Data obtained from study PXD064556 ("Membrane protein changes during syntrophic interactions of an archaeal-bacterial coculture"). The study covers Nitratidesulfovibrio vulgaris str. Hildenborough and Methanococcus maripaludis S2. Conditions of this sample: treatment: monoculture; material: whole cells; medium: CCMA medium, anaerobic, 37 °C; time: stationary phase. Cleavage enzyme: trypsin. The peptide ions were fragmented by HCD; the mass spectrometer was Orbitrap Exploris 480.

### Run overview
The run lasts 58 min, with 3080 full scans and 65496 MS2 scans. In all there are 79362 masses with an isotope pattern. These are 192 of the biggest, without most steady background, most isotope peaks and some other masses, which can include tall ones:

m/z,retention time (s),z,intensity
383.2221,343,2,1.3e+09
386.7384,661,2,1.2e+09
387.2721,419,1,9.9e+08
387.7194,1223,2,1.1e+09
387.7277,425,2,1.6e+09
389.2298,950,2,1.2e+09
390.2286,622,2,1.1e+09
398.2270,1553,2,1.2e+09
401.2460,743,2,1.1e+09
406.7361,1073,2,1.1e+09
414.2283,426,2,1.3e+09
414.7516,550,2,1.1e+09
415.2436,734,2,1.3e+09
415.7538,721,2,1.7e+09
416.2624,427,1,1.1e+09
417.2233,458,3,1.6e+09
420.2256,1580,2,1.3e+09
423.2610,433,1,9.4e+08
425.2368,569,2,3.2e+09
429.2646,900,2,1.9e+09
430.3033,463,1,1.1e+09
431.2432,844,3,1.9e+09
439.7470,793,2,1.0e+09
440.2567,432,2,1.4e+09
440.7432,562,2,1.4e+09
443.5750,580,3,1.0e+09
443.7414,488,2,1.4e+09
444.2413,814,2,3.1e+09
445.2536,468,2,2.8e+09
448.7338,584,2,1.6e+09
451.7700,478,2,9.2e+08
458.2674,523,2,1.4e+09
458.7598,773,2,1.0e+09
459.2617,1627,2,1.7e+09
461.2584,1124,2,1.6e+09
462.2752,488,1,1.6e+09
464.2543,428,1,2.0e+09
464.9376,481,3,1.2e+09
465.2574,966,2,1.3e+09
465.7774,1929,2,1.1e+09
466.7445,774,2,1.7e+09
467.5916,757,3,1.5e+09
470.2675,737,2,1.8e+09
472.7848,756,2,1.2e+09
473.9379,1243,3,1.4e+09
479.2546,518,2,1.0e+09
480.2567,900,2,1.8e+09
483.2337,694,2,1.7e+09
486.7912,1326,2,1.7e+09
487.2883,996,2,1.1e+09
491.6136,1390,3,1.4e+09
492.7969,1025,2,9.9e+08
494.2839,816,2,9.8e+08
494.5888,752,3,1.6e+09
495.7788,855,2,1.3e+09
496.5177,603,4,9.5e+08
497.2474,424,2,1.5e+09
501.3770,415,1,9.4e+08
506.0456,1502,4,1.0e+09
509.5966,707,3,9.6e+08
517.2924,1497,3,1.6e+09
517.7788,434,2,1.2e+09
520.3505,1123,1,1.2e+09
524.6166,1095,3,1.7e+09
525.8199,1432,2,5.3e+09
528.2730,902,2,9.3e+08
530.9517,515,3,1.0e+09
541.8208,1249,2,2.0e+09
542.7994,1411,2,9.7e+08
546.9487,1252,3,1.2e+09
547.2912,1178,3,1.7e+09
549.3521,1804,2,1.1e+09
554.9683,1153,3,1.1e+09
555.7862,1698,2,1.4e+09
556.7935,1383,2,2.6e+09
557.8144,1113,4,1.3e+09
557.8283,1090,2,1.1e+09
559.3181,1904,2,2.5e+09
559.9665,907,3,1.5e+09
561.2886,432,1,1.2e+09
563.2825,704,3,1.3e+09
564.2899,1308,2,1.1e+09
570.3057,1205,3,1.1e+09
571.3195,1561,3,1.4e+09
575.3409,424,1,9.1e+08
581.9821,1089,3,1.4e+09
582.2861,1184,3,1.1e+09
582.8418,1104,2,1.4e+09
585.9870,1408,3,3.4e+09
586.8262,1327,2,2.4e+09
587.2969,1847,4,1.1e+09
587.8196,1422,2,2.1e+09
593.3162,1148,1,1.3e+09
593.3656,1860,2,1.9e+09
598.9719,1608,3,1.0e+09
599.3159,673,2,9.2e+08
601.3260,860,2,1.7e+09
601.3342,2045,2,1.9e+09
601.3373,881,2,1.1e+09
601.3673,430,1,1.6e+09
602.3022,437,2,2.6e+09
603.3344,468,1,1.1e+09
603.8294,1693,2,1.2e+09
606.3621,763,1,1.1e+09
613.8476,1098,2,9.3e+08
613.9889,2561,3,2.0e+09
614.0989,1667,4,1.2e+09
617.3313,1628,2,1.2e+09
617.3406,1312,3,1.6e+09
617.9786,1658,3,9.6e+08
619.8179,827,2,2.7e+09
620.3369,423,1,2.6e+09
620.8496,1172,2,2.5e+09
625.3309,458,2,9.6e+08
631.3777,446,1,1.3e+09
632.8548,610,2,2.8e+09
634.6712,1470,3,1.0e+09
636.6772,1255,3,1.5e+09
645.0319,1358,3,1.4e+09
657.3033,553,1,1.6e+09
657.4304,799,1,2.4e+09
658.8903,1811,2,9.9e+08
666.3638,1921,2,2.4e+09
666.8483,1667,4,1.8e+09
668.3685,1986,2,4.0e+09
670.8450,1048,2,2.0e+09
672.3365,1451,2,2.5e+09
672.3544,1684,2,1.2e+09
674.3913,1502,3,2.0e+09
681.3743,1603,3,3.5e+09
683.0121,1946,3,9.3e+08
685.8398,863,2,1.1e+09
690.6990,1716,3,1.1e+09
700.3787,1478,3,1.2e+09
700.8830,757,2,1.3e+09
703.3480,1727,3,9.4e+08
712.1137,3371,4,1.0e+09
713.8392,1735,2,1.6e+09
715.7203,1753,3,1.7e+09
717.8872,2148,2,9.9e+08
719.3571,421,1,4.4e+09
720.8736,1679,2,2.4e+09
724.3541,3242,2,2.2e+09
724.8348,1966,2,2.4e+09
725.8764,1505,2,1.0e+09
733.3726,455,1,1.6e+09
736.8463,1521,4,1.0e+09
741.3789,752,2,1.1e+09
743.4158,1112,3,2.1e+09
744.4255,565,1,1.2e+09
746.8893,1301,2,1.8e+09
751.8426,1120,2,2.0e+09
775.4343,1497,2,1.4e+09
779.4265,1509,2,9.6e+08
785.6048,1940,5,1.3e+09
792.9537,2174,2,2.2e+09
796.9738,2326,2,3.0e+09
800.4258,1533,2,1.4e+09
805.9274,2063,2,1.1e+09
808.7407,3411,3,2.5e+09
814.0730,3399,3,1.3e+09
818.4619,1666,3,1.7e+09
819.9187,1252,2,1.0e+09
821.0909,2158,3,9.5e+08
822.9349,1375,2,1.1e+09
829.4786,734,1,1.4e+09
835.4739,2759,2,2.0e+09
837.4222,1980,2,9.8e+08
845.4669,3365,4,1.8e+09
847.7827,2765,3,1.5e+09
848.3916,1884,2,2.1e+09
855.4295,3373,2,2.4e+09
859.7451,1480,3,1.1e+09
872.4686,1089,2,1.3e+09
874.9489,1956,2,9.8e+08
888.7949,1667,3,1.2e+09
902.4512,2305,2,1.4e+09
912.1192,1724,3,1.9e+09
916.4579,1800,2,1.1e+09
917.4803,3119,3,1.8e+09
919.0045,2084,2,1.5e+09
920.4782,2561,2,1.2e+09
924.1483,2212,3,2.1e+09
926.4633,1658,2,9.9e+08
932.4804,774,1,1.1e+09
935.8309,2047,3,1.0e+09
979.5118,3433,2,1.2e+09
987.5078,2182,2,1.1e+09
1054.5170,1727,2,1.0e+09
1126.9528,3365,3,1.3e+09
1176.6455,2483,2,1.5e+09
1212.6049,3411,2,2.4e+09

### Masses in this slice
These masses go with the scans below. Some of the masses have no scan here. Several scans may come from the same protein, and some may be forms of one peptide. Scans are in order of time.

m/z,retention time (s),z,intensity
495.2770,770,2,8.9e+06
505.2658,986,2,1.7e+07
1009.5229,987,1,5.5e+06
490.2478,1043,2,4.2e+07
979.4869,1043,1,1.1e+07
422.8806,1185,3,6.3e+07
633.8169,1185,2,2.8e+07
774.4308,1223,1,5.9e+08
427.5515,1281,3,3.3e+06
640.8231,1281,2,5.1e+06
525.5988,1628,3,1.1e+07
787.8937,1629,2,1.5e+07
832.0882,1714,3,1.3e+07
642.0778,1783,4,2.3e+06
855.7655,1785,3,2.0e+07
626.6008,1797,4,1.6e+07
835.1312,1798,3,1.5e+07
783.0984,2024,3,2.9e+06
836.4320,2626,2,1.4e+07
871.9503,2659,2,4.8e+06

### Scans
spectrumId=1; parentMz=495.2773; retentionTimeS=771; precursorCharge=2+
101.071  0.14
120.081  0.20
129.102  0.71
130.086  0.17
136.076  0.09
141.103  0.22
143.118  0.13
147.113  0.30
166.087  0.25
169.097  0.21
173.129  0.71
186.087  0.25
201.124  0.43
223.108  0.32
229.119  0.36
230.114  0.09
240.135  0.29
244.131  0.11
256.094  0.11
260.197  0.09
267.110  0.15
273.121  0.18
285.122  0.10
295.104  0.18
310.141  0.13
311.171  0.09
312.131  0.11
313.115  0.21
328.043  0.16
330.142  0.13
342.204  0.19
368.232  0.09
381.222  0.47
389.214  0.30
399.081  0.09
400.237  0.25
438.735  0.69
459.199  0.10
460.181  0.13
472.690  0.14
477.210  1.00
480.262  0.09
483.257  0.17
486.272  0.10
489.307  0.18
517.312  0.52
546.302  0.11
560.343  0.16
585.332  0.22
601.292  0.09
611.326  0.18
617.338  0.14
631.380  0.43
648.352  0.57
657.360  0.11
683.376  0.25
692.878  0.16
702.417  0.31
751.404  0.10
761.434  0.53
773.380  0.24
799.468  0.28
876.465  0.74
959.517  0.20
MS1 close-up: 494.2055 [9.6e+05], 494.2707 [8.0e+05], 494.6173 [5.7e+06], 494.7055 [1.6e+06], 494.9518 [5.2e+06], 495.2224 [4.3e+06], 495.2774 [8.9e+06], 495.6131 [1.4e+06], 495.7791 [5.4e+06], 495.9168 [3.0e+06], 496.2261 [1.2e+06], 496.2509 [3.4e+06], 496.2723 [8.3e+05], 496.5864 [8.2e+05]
Peak labels: y(1)-H2O 129.102, y(1)-NH3 130.086, y(1) 147.113, a(2) 201.124, b(2) 229.119, b(3) 342.204, y(7) 2+ 381.222, y(4) 389.214, y(8) 2+ 438.735, precursor-H2O 2+ 486.272, y(5) 517.312, y(6) 648.352, y(7) 761.434, y(8) 876.465
Peptide matches:
1) IDLMKGNAK - very high, 99%
Source protein: Malate dehydrogenase (mdh, Q6LZI3)

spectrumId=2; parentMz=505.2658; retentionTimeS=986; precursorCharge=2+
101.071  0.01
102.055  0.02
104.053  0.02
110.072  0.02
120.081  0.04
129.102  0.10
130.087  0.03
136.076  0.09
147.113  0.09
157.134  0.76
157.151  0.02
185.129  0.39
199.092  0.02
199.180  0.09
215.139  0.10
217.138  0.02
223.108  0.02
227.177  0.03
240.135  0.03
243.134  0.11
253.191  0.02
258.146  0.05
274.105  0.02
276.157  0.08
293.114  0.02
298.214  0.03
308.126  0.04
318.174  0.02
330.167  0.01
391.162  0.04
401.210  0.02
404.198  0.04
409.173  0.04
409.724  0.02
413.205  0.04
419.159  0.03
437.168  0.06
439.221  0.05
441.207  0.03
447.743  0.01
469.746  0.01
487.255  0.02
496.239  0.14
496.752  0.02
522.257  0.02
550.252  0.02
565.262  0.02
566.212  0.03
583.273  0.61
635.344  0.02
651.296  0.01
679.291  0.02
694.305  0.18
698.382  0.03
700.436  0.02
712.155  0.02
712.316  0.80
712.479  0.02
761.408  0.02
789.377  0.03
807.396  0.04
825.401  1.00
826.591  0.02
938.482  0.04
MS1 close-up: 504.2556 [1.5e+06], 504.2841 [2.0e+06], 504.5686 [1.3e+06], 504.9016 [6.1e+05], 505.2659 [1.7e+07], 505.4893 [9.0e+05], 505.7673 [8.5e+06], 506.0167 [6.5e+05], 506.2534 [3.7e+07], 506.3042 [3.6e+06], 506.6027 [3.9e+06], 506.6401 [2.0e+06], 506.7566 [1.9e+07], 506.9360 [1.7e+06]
Peak labels: imm. E 102.055, y(1)-H2O 129.102, y(1)-NH3 130.087, imm. Y 136.076, y(1) 147.113, a(2) 157.134, b(2) 185.129, int. LI-CO 199.180, int. IE-CO 215.139, int. LI 227.177, int. IE 243.134, y(2)-H2O 258.146, int. ESG 274.105, y(2) 276.157, int. YE 293.114, b(3) 298.214, int. SGY 308.126, int. IES 330.167, y(7)-H2O 2+ 404.198, y(7) 2+ 413.205, int. ESGY 437.168, y(3) 439.221, y(8) 2+ 469.746, y(4) 496.239, precursor-NH3 2+ 496.752, y(5)-H2O 565.262, y(5) 583.273, y(6)-H2O 694.305, y(6) 712.316, y(7)-H2O 807.396, y(7) 825.401, y(8) 938.482
Peptide matches:
1) ALIESGYEK - very high, 99%
Source protein: Malate dehydrogenase (mdh, Q6LZI3)

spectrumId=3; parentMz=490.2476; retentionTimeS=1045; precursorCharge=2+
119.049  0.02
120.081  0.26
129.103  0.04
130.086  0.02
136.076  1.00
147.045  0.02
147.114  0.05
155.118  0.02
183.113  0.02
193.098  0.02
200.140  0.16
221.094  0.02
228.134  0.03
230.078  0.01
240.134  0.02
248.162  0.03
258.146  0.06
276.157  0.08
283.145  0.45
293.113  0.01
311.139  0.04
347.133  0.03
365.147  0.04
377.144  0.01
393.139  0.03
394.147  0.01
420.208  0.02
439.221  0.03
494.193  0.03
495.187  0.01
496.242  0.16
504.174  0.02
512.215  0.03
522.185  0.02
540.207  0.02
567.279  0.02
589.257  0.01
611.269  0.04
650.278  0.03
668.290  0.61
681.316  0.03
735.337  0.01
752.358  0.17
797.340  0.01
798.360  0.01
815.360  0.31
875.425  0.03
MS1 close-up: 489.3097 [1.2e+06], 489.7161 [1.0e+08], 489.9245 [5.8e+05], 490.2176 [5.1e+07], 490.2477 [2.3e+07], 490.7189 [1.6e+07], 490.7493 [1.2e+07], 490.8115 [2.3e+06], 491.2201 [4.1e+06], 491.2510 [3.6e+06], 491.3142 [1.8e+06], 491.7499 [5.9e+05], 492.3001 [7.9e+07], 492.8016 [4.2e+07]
Peak labels: imm. F 120.081, y(1)-H2O 129.103, y(1)-NH3 130.086, y(1) 147.114, a(2) 200.140, b(2) 228.134, y(2) 248.162, y(4) 420.208, y(5) 567.279, y(6) 681.316, y(7)-NH3 735.337, y(7) 752.358, b(8)-H2O 815.360
Peptide matches:
1) NIANFGDTK - very high, 99%
Source protein: Malate dehydrogenase (mdh, Q6LZI3)
Probable co-eluting peptide: YFGDGYEK, charge 2, m/z 489.72; its peaks: y(2) 276.157, b(2) 311.139, y(3) 439.221, y(4) 496.242, b(5) 540.207, y(5) 611.269, y(6) 668.290

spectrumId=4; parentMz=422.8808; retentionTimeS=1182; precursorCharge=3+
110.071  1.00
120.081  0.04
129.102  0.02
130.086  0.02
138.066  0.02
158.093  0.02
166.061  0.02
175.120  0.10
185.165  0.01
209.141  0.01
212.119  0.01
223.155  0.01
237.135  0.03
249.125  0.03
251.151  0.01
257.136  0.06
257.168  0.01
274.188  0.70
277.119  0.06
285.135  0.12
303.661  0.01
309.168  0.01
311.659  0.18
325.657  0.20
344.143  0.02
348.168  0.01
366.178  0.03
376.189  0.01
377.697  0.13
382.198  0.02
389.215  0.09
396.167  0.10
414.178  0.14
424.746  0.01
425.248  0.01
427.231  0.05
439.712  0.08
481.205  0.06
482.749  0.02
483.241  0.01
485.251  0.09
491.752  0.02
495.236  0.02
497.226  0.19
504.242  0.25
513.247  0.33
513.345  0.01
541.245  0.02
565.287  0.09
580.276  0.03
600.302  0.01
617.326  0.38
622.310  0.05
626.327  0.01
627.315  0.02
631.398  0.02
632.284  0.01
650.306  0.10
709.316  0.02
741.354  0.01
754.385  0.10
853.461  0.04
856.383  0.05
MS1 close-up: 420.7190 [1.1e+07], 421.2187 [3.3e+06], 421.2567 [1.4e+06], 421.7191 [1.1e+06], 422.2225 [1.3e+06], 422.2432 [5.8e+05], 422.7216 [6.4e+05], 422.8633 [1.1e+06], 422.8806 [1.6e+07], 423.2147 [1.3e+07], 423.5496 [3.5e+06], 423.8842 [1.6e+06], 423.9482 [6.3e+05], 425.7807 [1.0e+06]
Peak labels: imm. H 110.071, imm. F 120.081, y(1)-NH3 158.093, y(1) 175.120, int. VH-CO 209.141, int. HL-CO 223.155, int. VH 237.135, int. FE-CO 249.125, int. HL 251.151, y(2) 274.188, int. FE 277.119, b(2) 285.135, y(5) 2+ 309.168, b(5) 2+ 325.657, int. LDD 344.143, int. EVH-H2O 348.168, int. EVH 366.178, int. FEV 376.189, y(6) 2+ 377.697, b(6) 2+ 382.198, y(3) 389.215, b(3)-H2O 396.167, b(3) 414.178, y(7) 2+ 427.231, b(7) 2+ 439.712, int. HLDD 481.205, y(8)-H2O 2+ 482.749, y(8)-NH3 2+ 483.241, a(4) 485.251, y(8) 2+ 491.752, b(4)-H2O 495.236, b(8) 2+ 497.226, y(4) 504.242, b(4) 513.247, y(9) 2+ 565.287, y(5)-NH3 600.302, y(5) 617.326, a(5) 622.310, b(5) 650.306, y(6) 754.385, y(7) 853.461
Peptide matches:
1) HFEVHLDDVR - very high, 99%
Source protein: Malate dehydrogenase (mdh, Q6LZI3)

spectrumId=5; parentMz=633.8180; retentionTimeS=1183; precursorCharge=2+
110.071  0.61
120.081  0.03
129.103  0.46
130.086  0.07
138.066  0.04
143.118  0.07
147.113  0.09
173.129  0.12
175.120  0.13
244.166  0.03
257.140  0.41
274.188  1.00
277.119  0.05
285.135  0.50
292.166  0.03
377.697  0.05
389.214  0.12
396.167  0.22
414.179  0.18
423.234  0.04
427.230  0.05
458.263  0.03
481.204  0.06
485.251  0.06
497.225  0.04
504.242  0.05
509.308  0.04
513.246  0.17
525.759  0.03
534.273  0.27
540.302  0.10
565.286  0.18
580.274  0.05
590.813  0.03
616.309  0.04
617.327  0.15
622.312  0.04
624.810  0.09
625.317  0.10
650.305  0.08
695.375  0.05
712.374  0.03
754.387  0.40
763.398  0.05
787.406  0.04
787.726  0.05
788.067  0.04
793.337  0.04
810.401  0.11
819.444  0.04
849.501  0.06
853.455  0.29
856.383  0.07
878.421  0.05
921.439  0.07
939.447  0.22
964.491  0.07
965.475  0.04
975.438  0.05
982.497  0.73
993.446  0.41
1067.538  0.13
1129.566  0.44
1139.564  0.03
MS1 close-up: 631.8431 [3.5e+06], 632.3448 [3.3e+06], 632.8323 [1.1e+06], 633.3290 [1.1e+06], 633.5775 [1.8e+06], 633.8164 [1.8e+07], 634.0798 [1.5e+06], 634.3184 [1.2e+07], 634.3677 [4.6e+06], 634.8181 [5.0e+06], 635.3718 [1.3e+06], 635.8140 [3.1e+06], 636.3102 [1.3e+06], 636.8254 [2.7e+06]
The same neutral mass as scan 4, in a different charge state and at about the same time. Shared peaks include that scan's y(3), y(4), y(5), y(6), y(6) 2+, y(7), y(7) 2+ and y(9) 2+.
Peak labels: imm. H 110.071, imm. F 120.081, y(1) 175.120, a(2) 257.140, y(2) 274.188, int. FE 277.119, b(2) 285.135, y(6) 2+ 377.697, y(3) 389.214, b(3)-H2O 396.167, b(3) 414.179, y(7) 2+ 427.230, int. HLDD 481.204, a(4) 485.251, b(8) 2+ 497.225, y(4) 504.242, b(4) 513.246, y(9) 2+ 565.286, y(5) 617.327, a(5) 622.312, precursor-H2O 2+ 624.810, b(5) 650.305, y(6) 754.387, y(7) 853.455, b(7) 878.421, y(8)-H2O 964.491, y(8)-NH3 965.475, b(8)-H2O 975.438, y(8) 982.497, b(8) 993.446, y(9) 1129.566
Peptide matches:
1) HFEVHLDDVR - very high, 99%
Source protein: Malate dehydrogenase (mdh, Q6LZI3)

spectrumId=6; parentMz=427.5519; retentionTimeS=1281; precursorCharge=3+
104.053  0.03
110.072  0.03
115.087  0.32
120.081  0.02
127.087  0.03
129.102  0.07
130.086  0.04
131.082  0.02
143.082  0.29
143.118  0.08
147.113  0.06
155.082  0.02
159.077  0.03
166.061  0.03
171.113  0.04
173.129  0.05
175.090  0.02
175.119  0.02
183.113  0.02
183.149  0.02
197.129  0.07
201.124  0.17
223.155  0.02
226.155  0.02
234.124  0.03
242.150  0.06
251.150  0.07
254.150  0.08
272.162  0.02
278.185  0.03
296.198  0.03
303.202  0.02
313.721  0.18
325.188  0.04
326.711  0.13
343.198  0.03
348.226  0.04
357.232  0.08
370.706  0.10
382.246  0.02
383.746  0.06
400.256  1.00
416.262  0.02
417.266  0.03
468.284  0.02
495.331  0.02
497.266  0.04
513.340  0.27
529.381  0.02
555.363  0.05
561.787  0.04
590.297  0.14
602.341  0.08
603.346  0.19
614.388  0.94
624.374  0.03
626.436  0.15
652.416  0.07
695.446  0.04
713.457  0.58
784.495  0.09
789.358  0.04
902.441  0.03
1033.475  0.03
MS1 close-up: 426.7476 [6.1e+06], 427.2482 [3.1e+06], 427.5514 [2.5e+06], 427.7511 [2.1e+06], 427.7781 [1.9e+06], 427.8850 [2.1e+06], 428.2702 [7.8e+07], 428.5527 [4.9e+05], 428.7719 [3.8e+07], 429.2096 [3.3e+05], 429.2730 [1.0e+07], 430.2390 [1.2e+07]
Peak labels: imm. M 104.053, y(1)-H2O 129.102, y(1)-NH3 130.086, a(2) 131.082, y(1) 147.113, b(2) 159.077, y(8) 2+ 497.266, y(9) 2+ 561.787, y(10) 2+ 590.297
Peptide matches:
1) TGEMSRIDLMK - high, 90%
Source protein: Malate dehydrogenase (mdh, Q6LZI3)
Probable co-eluting peptide: AAVTIPGVK, charge 2, m/z 428.27; its peaks: b(2) 143.082, b(3) 242.150, y(3) 303.202, b(4) 343.198, y(4) 400.256, y(5) 513.340, y(6) 614.388, y(7) 713.457, y(8) 784.495

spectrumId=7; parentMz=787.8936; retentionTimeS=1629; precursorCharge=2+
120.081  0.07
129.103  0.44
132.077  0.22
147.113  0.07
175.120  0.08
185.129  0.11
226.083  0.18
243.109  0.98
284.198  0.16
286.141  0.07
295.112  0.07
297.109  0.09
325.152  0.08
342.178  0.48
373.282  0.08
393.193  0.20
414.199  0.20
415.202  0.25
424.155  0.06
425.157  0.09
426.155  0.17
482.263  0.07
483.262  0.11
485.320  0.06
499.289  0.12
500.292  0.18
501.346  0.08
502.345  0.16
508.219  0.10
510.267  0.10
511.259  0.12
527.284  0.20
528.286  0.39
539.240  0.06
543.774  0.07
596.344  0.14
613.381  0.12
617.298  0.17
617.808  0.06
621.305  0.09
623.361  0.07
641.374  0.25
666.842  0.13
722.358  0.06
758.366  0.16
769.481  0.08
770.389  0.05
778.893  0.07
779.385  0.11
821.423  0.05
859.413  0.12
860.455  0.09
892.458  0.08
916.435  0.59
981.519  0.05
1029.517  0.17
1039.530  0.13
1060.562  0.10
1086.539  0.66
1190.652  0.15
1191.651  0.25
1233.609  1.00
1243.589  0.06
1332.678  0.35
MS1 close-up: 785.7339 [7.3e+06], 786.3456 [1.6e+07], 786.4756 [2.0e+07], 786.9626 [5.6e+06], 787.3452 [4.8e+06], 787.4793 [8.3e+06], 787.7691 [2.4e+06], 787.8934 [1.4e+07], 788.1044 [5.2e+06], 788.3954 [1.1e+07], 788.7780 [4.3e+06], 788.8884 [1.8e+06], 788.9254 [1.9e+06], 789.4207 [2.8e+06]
Peak labels: imm. F 120.081, y(1) 175.120, b(2)-NH3 226.083, b(2) 243.109, b(3)-NH3 325.152, b(3) 342.178, y(3) 393.193, y(4) 508.219, y(10) 2+ 543.774, y(5) 621.305, y(12) 2+ 666.842, y(13)-NH3 2+ 722.358, y(6) 758.366, precursor-H2O 2+ 778.893, precursor-NH3 2+ 779.385, y(7) 859.413, y(8) 916.435, y(9) 1029.517, y(10) 1086.539, y(11) 1233.609, y(12) 1332.678
Peptide matches:
1) NQVFGLGTHLDSMR - very high, 99%
Source protein: Malate dehydrogenase (mdh, Q6LZI3)

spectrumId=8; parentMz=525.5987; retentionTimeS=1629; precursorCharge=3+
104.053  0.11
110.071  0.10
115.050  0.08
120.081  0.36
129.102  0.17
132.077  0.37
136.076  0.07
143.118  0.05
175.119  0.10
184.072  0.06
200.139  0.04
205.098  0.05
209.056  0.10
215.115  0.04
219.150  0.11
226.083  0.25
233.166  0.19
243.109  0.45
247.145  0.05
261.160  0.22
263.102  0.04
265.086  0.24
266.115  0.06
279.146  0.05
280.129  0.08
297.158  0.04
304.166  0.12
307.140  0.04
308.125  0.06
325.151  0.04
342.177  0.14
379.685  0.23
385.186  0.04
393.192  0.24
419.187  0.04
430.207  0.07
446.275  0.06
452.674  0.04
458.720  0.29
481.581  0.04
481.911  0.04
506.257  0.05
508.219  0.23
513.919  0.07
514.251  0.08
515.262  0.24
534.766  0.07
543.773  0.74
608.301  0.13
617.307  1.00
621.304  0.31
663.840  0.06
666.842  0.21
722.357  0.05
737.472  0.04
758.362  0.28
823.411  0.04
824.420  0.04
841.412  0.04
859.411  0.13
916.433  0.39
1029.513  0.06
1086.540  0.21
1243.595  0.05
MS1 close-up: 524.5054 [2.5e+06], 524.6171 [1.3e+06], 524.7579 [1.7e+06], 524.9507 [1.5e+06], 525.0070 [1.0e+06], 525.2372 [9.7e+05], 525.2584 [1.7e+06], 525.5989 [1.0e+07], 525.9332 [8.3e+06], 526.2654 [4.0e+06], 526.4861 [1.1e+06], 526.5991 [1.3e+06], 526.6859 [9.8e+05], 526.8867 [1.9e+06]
Same neutral mass as scan 7, in a different charge state and at about the same time. The peaks in common include scan 7's y(5), y(6), y(7), y(8), y(9), y(10), y(10) 2+ and y(12) 2+.
Peak labels: imm. M 104.053, imm. H 110.071, imm. F 120.081, y(1) 175.119, int. FG 205.098, a(2) 215.115, int. VF-CO 219.150, b(2)-NH3 226.083, b(2) 243.109, int. VF 247.145, int. VFG 304.166, b(3)-NH3 325.151, b(3) 342.177, y(6) 2+ 379.685, y(3) 393.192, y(7) 2+ 430.207, y(8) 2+ 458.720, y(9)-H2O 2+ 506.257, y(4) 508.219, y(9) 2+ 515.262, y(10)-H2O 2+ 534.766, y(10) 2+ 543.773, y(11)-H2O 2+ 608.301, y(11) 2+ 617.307, y(5) 621.304, y(12) 2+ 666.842, y(13)-NH3 2+ 722.357, y(6) 758.362, y(7) 859.411, y(8) 916.433, y(9) 1029.513, y(10) 1086.540
Peptide matches:
1) NQVFGLGTHLDSMR - very high, 99%
Source protein: Malate dehydrogenase (mdh, Q6LZI3)

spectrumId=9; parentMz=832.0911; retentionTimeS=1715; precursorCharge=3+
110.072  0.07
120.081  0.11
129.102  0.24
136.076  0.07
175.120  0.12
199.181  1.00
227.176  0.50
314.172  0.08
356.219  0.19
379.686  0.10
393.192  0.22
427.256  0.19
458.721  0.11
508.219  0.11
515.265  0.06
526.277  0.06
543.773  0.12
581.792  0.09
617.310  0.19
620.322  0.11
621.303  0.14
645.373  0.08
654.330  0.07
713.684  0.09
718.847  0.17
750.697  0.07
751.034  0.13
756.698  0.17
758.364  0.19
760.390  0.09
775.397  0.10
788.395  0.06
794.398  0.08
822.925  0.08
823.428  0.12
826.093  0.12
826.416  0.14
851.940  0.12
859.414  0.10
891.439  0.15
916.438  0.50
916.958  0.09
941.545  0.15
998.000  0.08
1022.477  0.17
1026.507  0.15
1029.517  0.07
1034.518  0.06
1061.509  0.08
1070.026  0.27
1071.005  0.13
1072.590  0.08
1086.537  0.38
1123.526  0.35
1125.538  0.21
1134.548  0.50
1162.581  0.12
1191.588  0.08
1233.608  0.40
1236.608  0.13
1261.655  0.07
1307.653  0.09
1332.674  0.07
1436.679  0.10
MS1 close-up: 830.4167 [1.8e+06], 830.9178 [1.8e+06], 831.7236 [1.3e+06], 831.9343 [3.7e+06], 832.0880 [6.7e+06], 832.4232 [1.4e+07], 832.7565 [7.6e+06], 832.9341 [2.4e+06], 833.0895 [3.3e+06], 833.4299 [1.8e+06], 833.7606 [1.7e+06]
Against scan 8, this peptide measures about 919.48 Da heavier. The peaks in common include that scan's y(7), y(8), y(8) 2+, y(9), y(9) 2+, y(10), y(10) 2+ and y(11) 2+. Shifted by that mass: that scan's b(2) to 1162.581 (b(10) here), b(3) to 1261.655 (b(11) here).
Peak labels: imm. H 110.072, imm. F 120.081, imm. Y 136.076, y(1) 175.120, a(2) 199.181, b(2) 227.176, b(3) 356.219, y(6) 2+ 379.686, y(3) 393.192, y(8) 2+ 458.721, y(4) 508.219, y(9) 2+ 515.265, y(10) 2+ 543.773, b(10) 2+ 581.792, y(11) 2+ 617.310, y(5) 621.303, y(19) 3+ 713.684, y(20) 3+ 756.698, y(6) 758.364, y(21) 3+ 794.398, precursor-H2O 3+ 826.093, precursor-NH3 3+ 826.416, y(15) 2+ 851.940, y(7) 859.414, y(8) 916.438, y(17) 2+ 998.000, y(18) 2+ 1026.507, y(9) 1029.517, b(9) 1034.518, y(19)-NH3 2+ 1061.509, y(19) 2+ 1070.026, y(10) 1086.537, y(20)-H2O 2+ 1125.538, y(20) 2+ 1134.548, b(10) 1162.581, y(11) 1233.608, b(11) 1261.655, y(12) 1332.674
Peptide matches:
1) LIESGYEKNQVFGLGTHLDSMR - very high, 99%
Source protein: Malate dehydrogenase (mdh, Q6LZI3)

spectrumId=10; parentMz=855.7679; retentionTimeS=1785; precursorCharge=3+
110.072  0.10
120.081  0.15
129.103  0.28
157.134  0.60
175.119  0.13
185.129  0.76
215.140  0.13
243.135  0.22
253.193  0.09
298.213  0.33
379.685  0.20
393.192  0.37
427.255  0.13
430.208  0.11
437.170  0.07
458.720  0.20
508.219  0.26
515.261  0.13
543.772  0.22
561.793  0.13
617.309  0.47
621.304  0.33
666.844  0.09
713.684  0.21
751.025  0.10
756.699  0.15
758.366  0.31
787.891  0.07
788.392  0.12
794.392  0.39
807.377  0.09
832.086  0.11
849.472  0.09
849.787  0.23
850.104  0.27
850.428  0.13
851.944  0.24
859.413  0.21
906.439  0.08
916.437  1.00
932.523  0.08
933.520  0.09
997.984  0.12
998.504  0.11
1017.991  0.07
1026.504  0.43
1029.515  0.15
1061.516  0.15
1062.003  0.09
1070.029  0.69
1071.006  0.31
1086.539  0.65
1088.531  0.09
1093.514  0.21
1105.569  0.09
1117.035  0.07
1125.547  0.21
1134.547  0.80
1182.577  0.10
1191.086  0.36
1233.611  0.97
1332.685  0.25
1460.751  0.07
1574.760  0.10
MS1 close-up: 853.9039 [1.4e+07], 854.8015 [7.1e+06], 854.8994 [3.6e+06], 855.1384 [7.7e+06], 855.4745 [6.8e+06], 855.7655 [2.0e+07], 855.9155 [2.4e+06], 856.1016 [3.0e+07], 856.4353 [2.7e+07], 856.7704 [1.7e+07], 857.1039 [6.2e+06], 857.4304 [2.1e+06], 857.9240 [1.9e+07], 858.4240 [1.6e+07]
Compared with scan 9, the neutral mass is about 71.03 Da heavier. Shared peaks include scan 9's y(10) 2+, y(15) 2+, y(17) 2+, y(18) 2+, y(19) 2+, y(20) 2+, y(20) 3+ and y(21) 3+. Moved by the same mass, divided by the ion's charge: scan 9's b(2) to 298.213 (b(3) here), b(3) to 427.255 (b(4) here), b(10) to 1233.611 (b(11) here), b(10) 2+ to 617.309 (b(11) 2+ here), b(11) to 1332.685 (b(12) here).
Peak labels: imm. H 110.072, imm. F 120.081, a(2) 157.134, y(1) 175.119, b(2) 185.129, int. IE-CO 215.140, int. IE 243.135, b(3) 298.213, y(6) 2+ 379.685, y(3) 393.192, b(4) 427.255, y(7) 2+ 430.208, int. ESGY 437.170, y(8) 2+ 458.720, y(4) 508.219, y(9) 2+ 515.261, y(10) 2+ 543.772, b(11) 2+ 617.309, y(5) 621.304, b(12) 2+ 666.844, y(20) 3+ 756.699, y(6) 758.366, y(14) 2+ 787.891, y(14) 2+ 13C 788.392, y(21) 3+ 794.392, y(22) 3+ 832.086, y(15) 2+ 851.944, y(7) 859.413, y(8) 916.437, y(17) 2+ 997.984, y(18)-NH3 2+ 1017.991, y(18) 2+ 1026.504, y(9) 1029.515, y(19)-NH3 2+ 1061.516, y(19) 2+ 1070.029, y(10) 1086.539, b(10)-NH3 1088.531, y(20)-H2O 2+ 1125.547, y(20) 2+ 1134.547, y(21)-NH3 2+ 1182.577, y(21) 2+ 1191.086, b(11) 1233.611, b(12) 1332.685, y(13) 1460.751, y(14) 1574.760
Peptide matches:
1) ALIESGYEKNQVFGLGTHLDSMR - very high, 99%
Source protein: Malate dehydrogenase (mdh, Q6LZI3)

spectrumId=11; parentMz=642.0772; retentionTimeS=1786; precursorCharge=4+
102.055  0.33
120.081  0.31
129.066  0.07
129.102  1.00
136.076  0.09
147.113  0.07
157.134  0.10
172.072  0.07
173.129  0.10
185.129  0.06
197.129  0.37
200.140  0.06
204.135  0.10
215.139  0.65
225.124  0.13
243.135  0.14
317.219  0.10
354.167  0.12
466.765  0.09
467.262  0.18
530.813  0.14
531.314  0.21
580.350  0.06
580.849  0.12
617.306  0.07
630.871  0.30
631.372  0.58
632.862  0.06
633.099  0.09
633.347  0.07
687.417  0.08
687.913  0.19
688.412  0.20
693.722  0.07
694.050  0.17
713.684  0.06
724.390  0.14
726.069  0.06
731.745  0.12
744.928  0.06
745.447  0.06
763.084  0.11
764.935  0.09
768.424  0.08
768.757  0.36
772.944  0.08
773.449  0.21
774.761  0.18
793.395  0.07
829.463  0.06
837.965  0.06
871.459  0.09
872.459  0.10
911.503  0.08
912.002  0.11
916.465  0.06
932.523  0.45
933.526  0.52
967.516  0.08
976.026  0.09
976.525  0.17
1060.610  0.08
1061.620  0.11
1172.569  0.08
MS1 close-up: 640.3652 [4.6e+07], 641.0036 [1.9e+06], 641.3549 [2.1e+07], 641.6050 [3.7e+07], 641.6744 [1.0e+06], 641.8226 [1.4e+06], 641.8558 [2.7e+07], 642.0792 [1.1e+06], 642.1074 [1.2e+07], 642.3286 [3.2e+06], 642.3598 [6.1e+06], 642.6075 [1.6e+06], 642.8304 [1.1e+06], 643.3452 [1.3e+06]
Peak labels: imm. E 102.055, imm. F 120.081, imm. Y 136.076, a(2) 157.134, b(2) 185.129, b(11) 2+ 617.306, y(19) 3+ 713.684, y(16) 2+ 916.465
Peptide matches:
1) ALIESGYEKNQVFGLGTHLDSMR - low, 60%
Source protein: Malate dehydrogenase (mdh, Q6LZI3), if the peptide is right

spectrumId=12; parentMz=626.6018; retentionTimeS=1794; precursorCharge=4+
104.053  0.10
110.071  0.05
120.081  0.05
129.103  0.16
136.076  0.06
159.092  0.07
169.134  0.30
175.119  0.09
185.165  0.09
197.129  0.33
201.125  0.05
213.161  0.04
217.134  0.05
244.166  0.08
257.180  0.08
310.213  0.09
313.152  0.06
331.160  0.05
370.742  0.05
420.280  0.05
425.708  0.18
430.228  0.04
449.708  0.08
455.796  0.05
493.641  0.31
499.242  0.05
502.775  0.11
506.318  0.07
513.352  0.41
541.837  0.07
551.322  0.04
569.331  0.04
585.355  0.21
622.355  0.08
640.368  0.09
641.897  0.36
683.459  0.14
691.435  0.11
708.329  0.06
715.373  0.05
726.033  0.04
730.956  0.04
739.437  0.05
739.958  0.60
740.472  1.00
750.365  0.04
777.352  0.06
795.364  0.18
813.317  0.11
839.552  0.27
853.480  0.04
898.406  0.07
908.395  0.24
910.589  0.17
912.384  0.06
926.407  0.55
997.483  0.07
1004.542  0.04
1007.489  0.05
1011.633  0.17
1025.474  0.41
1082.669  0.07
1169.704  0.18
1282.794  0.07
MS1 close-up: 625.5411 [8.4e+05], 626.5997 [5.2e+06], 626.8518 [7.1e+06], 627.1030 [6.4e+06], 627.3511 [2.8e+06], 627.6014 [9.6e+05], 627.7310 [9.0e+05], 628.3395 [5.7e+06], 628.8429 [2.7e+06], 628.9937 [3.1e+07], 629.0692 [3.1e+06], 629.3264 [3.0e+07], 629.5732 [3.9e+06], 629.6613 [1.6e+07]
Peak labels: imm. M 104.053, imm. H 110.071, int. VP-CO 169.134, y(1) 175.119, a(2) 185.165, int. VP 197.129, int. IS 201.125, b(2) 213.161, y(4) 2+ 257.180, int. PVI 310.213, int. SATA 331.160, y(7) 2+ 370.742, y(8) 2+ 420.280, y(9) 2+ 455.796, y(15) 3+ 493.641, y(10) 2+ 506.318, y(4) 513.352, y(11) 2+ 541.837, int. PVISAT 569.331, y(12) 2+ 585.355, y(13) 2+ 641.897, y(6) 683.459, y(14) 2+ 691.435, b(7) 708.329, y(15)-H2O 2+ 730.956, y(15) 2+ 739.958, y(7) 740.472, b(8)-H2O 777.352, b(8) 795.364, y(8) 839.552, a(9) 898.406, b(9)-H2O 908.395, y(9) 910.589, b(9) 926.407, a(10) 997.483, y(10) 1011.633, b(10) 1025.474, y(11) 1082.669, y(12) 1169.704, y(13) 1282.794
Peptide matches:
1) IVGEHGDSMVPVISATAVGGIPIKR - very high, 99%
Source protein: Malate dehydrogenase (mdh, Q6LZI3)

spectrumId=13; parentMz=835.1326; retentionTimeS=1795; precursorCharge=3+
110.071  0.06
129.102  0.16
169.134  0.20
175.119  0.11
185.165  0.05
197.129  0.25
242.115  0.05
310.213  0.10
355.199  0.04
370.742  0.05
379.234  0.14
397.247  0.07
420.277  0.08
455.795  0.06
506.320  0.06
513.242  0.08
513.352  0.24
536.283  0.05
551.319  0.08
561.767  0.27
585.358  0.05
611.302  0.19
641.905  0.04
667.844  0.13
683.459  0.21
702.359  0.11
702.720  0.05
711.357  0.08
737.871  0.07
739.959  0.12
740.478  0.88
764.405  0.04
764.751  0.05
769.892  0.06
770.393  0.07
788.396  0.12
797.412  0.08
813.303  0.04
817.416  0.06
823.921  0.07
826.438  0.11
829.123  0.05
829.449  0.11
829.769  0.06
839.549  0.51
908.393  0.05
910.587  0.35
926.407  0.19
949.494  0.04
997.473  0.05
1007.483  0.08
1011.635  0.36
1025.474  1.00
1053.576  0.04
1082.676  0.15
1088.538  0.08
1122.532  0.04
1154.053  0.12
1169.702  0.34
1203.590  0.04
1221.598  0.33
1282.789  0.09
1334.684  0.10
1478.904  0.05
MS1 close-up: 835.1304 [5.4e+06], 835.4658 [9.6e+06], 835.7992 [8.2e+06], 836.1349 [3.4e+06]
Same neutral mass as scan 12, at another charge and at about the same time. Shared peaks include that scan's y(10), y(10) 2+, y(11), y(12), y(12) 2+, y(13), y(13) 2+ and y(15) 2+.
Peak labels: imm. H 110.071, int. VP-CO 169.134, y(1) 175.119, a(2) 185.165, int. VP 197.129, int. PVI 310.213, y(7) 2+ 370.742, int. PVIS 397.247, y(8) 2+ 420.277, y(9) 2+ 455.795, y(10) 2+ 506.320, b(10) 2+ 513.242, y(4) 513.352, b(5) 536.283, b(11) 2+ 561.767, y(12) 2+ 585.358, b(12) 2+ 611.302, y(13) 2+ 641.905, b(13) 2+ 667.844, y(6) 683.459, b(14)-H2O 2+ 702.359, b(14) 2+ 711.357, b(15)-H2O 2+ 737.871, y(15) 2+ 739.959, y(7) 740.478, b(16)-H2O 2+ 788.396, b(17)-H2O 2+ 823.921, precursor-H2O 3+ 829.123, precursor-NH3 3+ 829.449, y(8) 839.549, b(9)-H2O 908.393, y(9) 910.587, b(9) 926.407, y(10) 1011.635, b(10) 1025.474, y(11) 1082.676, b(11) 1122.532, y(12) 1169.702, b(12)-H2O 1203.590, b(12) 1221.598, y(13) 1282.789, b(13) 1334.684, y(15) 1478.904
Peptide matches:
1) IVGEHGDSMVPVISATAVGGIPIKR - very high, 99%
Source protein: Malate dehydrogenase (mdh, Q6LZI3)

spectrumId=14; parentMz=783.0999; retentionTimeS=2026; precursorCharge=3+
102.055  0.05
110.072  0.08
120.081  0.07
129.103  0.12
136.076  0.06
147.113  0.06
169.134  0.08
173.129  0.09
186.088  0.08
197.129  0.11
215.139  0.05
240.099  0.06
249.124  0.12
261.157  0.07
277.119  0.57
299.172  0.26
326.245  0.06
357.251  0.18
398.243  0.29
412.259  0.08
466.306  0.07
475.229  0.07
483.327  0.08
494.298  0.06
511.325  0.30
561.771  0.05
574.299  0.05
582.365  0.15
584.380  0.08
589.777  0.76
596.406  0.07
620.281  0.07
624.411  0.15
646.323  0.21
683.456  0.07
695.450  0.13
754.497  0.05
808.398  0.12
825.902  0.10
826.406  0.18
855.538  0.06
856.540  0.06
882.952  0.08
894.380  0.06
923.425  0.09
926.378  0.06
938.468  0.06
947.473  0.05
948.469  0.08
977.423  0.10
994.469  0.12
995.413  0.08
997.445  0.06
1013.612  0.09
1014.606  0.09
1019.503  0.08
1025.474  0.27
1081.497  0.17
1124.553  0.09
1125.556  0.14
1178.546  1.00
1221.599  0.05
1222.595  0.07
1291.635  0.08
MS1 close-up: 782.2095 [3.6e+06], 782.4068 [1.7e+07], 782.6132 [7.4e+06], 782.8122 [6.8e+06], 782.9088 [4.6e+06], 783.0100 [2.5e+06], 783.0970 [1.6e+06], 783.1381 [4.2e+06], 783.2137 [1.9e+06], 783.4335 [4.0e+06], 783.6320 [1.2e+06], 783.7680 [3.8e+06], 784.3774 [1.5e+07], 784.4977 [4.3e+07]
Against scan 13, this peptide measures about 156.10 Da lighter. The peaks in common include that scan's b(10), b(11) 2+ and b(12). Moved by the same mass: scan 13's y(4) to 357.251 (y(3) here), y(7) to 584.380 (y(6) here), y(8) to 683.456 (y(7) here), y(9) to 754.497 (y(8) here), y(10) to 855.538 (y(9) here).
Peak labels: imm. E 102.055, imm. H 110.072, y(1)-H2O 129.103, y(1) 147.113, y(3) 357.251, b(11) 2+ 561.771, y(6) 584.380, y(7) 683.456, y(8) 754.497, y(9) 855.538, y(11) 1013.612, b(10) 1025.474, b(12) 1221.599, b(12) 13C 1222.595
Peptide matches:
1) IVGEHGDSMVPVISATAVGGIPIK - high, 90%
Source protein: Malate dehydrogenase (mdh, Q6LZI3)

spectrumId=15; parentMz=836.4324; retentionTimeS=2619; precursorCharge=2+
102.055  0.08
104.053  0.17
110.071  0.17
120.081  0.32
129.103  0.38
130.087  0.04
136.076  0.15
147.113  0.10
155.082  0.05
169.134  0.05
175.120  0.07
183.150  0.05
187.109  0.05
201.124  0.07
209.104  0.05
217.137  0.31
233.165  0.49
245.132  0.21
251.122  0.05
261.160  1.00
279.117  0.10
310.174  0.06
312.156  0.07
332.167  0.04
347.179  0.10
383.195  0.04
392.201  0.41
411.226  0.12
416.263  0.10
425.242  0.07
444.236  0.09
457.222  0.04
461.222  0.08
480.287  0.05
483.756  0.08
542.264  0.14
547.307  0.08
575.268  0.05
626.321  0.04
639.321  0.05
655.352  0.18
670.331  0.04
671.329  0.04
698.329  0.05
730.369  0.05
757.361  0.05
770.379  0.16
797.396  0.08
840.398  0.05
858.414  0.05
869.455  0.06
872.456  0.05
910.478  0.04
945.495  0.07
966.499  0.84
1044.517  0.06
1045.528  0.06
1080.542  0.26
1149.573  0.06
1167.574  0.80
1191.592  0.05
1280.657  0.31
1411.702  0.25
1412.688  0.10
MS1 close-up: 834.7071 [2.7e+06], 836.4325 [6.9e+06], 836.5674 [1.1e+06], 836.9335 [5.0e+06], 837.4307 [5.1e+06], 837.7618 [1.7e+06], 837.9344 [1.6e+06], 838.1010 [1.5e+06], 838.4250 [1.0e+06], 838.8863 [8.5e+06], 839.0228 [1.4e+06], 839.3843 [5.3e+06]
Peak labels: imm. M 104.053, imm. F 120.081, y(1)-H2O 129.103, y(1)-NH3 130.087, imm. Y 136.076, y(1) 147.113, int. IS 201.124, int. MI-CO 217.137, a(2) 233.165, int. MI 245.132, int. FM-CO 251.122, b(2) 261.160, int. FM 279.117, y(2) 310.174, int. PVD 312.156, int. MIS 332.167, b(3) 392.201, y(3) 411.226, int. PVDL 425.242, y(8) 2+ 483.756, y(4) 542.264, y(5) 655.352, y(6) 770.379, y(7) 869.455, y(8) 966.499, y(9) 1080.542, y(10)-H2O 1149.573, y(10) 1167.574, y(11) 1280.657, y(12) 1411.702
Peptide matches:
1) IFMISNPVDLMTYK - very high, 99%
Source protein: Malate dehydrogenase (mdh, Q6LZI3)

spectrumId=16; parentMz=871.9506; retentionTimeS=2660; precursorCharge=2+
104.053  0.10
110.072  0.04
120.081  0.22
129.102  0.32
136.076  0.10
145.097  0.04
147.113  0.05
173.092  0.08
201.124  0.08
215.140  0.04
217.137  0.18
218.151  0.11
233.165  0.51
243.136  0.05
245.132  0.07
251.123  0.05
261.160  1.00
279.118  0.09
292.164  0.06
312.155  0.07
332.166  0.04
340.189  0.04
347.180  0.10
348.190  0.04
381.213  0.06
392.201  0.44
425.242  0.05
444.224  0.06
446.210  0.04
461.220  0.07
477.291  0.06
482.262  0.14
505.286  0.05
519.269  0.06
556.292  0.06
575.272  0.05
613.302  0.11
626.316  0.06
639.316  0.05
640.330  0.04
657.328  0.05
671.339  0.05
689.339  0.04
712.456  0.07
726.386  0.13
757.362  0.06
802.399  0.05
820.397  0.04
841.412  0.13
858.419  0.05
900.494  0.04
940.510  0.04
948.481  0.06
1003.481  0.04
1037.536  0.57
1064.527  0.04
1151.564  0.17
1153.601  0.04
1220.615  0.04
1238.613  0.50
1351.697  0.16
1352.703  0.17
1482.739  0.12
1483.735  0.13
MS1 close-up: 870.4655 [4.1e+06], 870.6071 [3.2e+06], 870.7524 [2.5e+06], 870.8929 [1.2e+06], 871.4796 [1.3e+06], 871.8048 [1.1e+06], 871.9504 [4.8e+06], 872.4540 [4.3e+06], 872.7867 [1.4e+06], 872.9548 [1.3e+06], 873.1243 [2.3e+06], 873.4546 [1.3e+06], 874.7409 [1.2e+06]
Relative to scan 15, the neutral mass is about 71.04 Da heavier. The peaks in common include scan 15's b(2) and b(3). Moved by the same mass: scan 15's y(1) to 218.151 (y(2) here), y(2) to 381.213 (y(3) here), y(3) to 482.262 (y(4) here), y(4) to 613.302 (y(5) here), y(5) to 726.386 (y(6) here).
Peak labels: imm. M 104.053, imm. F 120.081, imm. Y 136.076, y(2)-NH3 201.124, int. MI-CO 217.137, y(2) 218.151, a(2) 233.165, int. MI 245.132, int. FM-CO 251.123, b(2) 261.160, int. FM 279.118, int. YK 292.164, int. PVD 312.155, int. MIS 332.166, y(3) 381.213, b(3) 392.201, int. PVDL 425.242, int. MISN 446.210, a(4) 477.291, y(4) 482.262, b(4) 505.286, y(9) 2+ 519.269, y(5) 613.302, int. PVDLMT 657.328, b(6)-NH3 689.339, y(6) 726.386, y(7) 841.412, y(9) 1037.536, y(11) 1238.613, y(12) 1351.697, y(12) 13C 1352.703, y(13) 1482.739, y(13) 13C 1483.735
Peptide matches:
1) IFMISNPVDLMTYKA - very high, 99%
Source protein: Malate dehydrogenase (mdh, Q6LZI3)

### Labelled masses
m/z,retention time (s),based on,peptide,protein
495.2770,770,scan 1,IDLMKGNAK,mdh
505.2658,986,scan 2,ALIESGYEK,mdh
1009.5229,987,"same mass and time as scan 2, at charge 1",ALIESGYEK,mdh
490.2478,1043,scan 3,NIANFGDTK,mdh
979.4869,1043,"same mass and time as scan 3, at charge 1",NIANFGDTK,mdh
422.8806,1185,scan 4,HFEVHLDDVR,mdh
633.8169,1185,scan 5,HFEVHLDDVR,mdh
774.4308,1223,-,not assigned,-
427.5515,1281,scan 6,TGEMSRIDLMK,mdh
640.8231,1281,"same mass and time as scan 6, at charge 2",TGEMSRIDLMK,mdh
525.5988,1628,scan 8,NQVFGLGTHLDSMR,mdh
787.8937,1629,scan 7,NQVFGLGTHLDSMR,mdh
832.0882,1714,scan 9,LIESGYEKNQVFGLGTHLDSMR,mdh
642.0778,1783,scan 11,ALIESGYEKNQVFGLGTHLDSMR (uncertain),"mdh, if the peptide is right"
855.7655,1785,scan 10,ALIESGYEKNQVFGLGTHLDSMR,mdh
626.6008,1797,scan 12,IVGEHGDSMVPVISATAVGGIPIKR,mdh
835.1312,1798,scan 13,IVGEHGDSMVPVISATAVGGIPIKR,mdh
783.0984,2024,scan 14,IVGEHGDSMVPVISATAVGGIPIK,mdh
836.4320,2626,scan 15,IFMISNPVDLMTYK,mdh
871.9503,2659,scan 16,IFMISNPVDLMTYKA,mdh

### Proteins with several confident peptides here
- Scans 1, 2, 3, 4, 5, 6, 7, 8, 9, 10, 12, 13, 14, 15 and 16: 12 peptides of Malate dehydrogenase (mdh, Q6LZI3). These scans cover residues 87-101, 109-154, 162-171 and 174-198 of its 314 residues. Scan 11 may belong here too.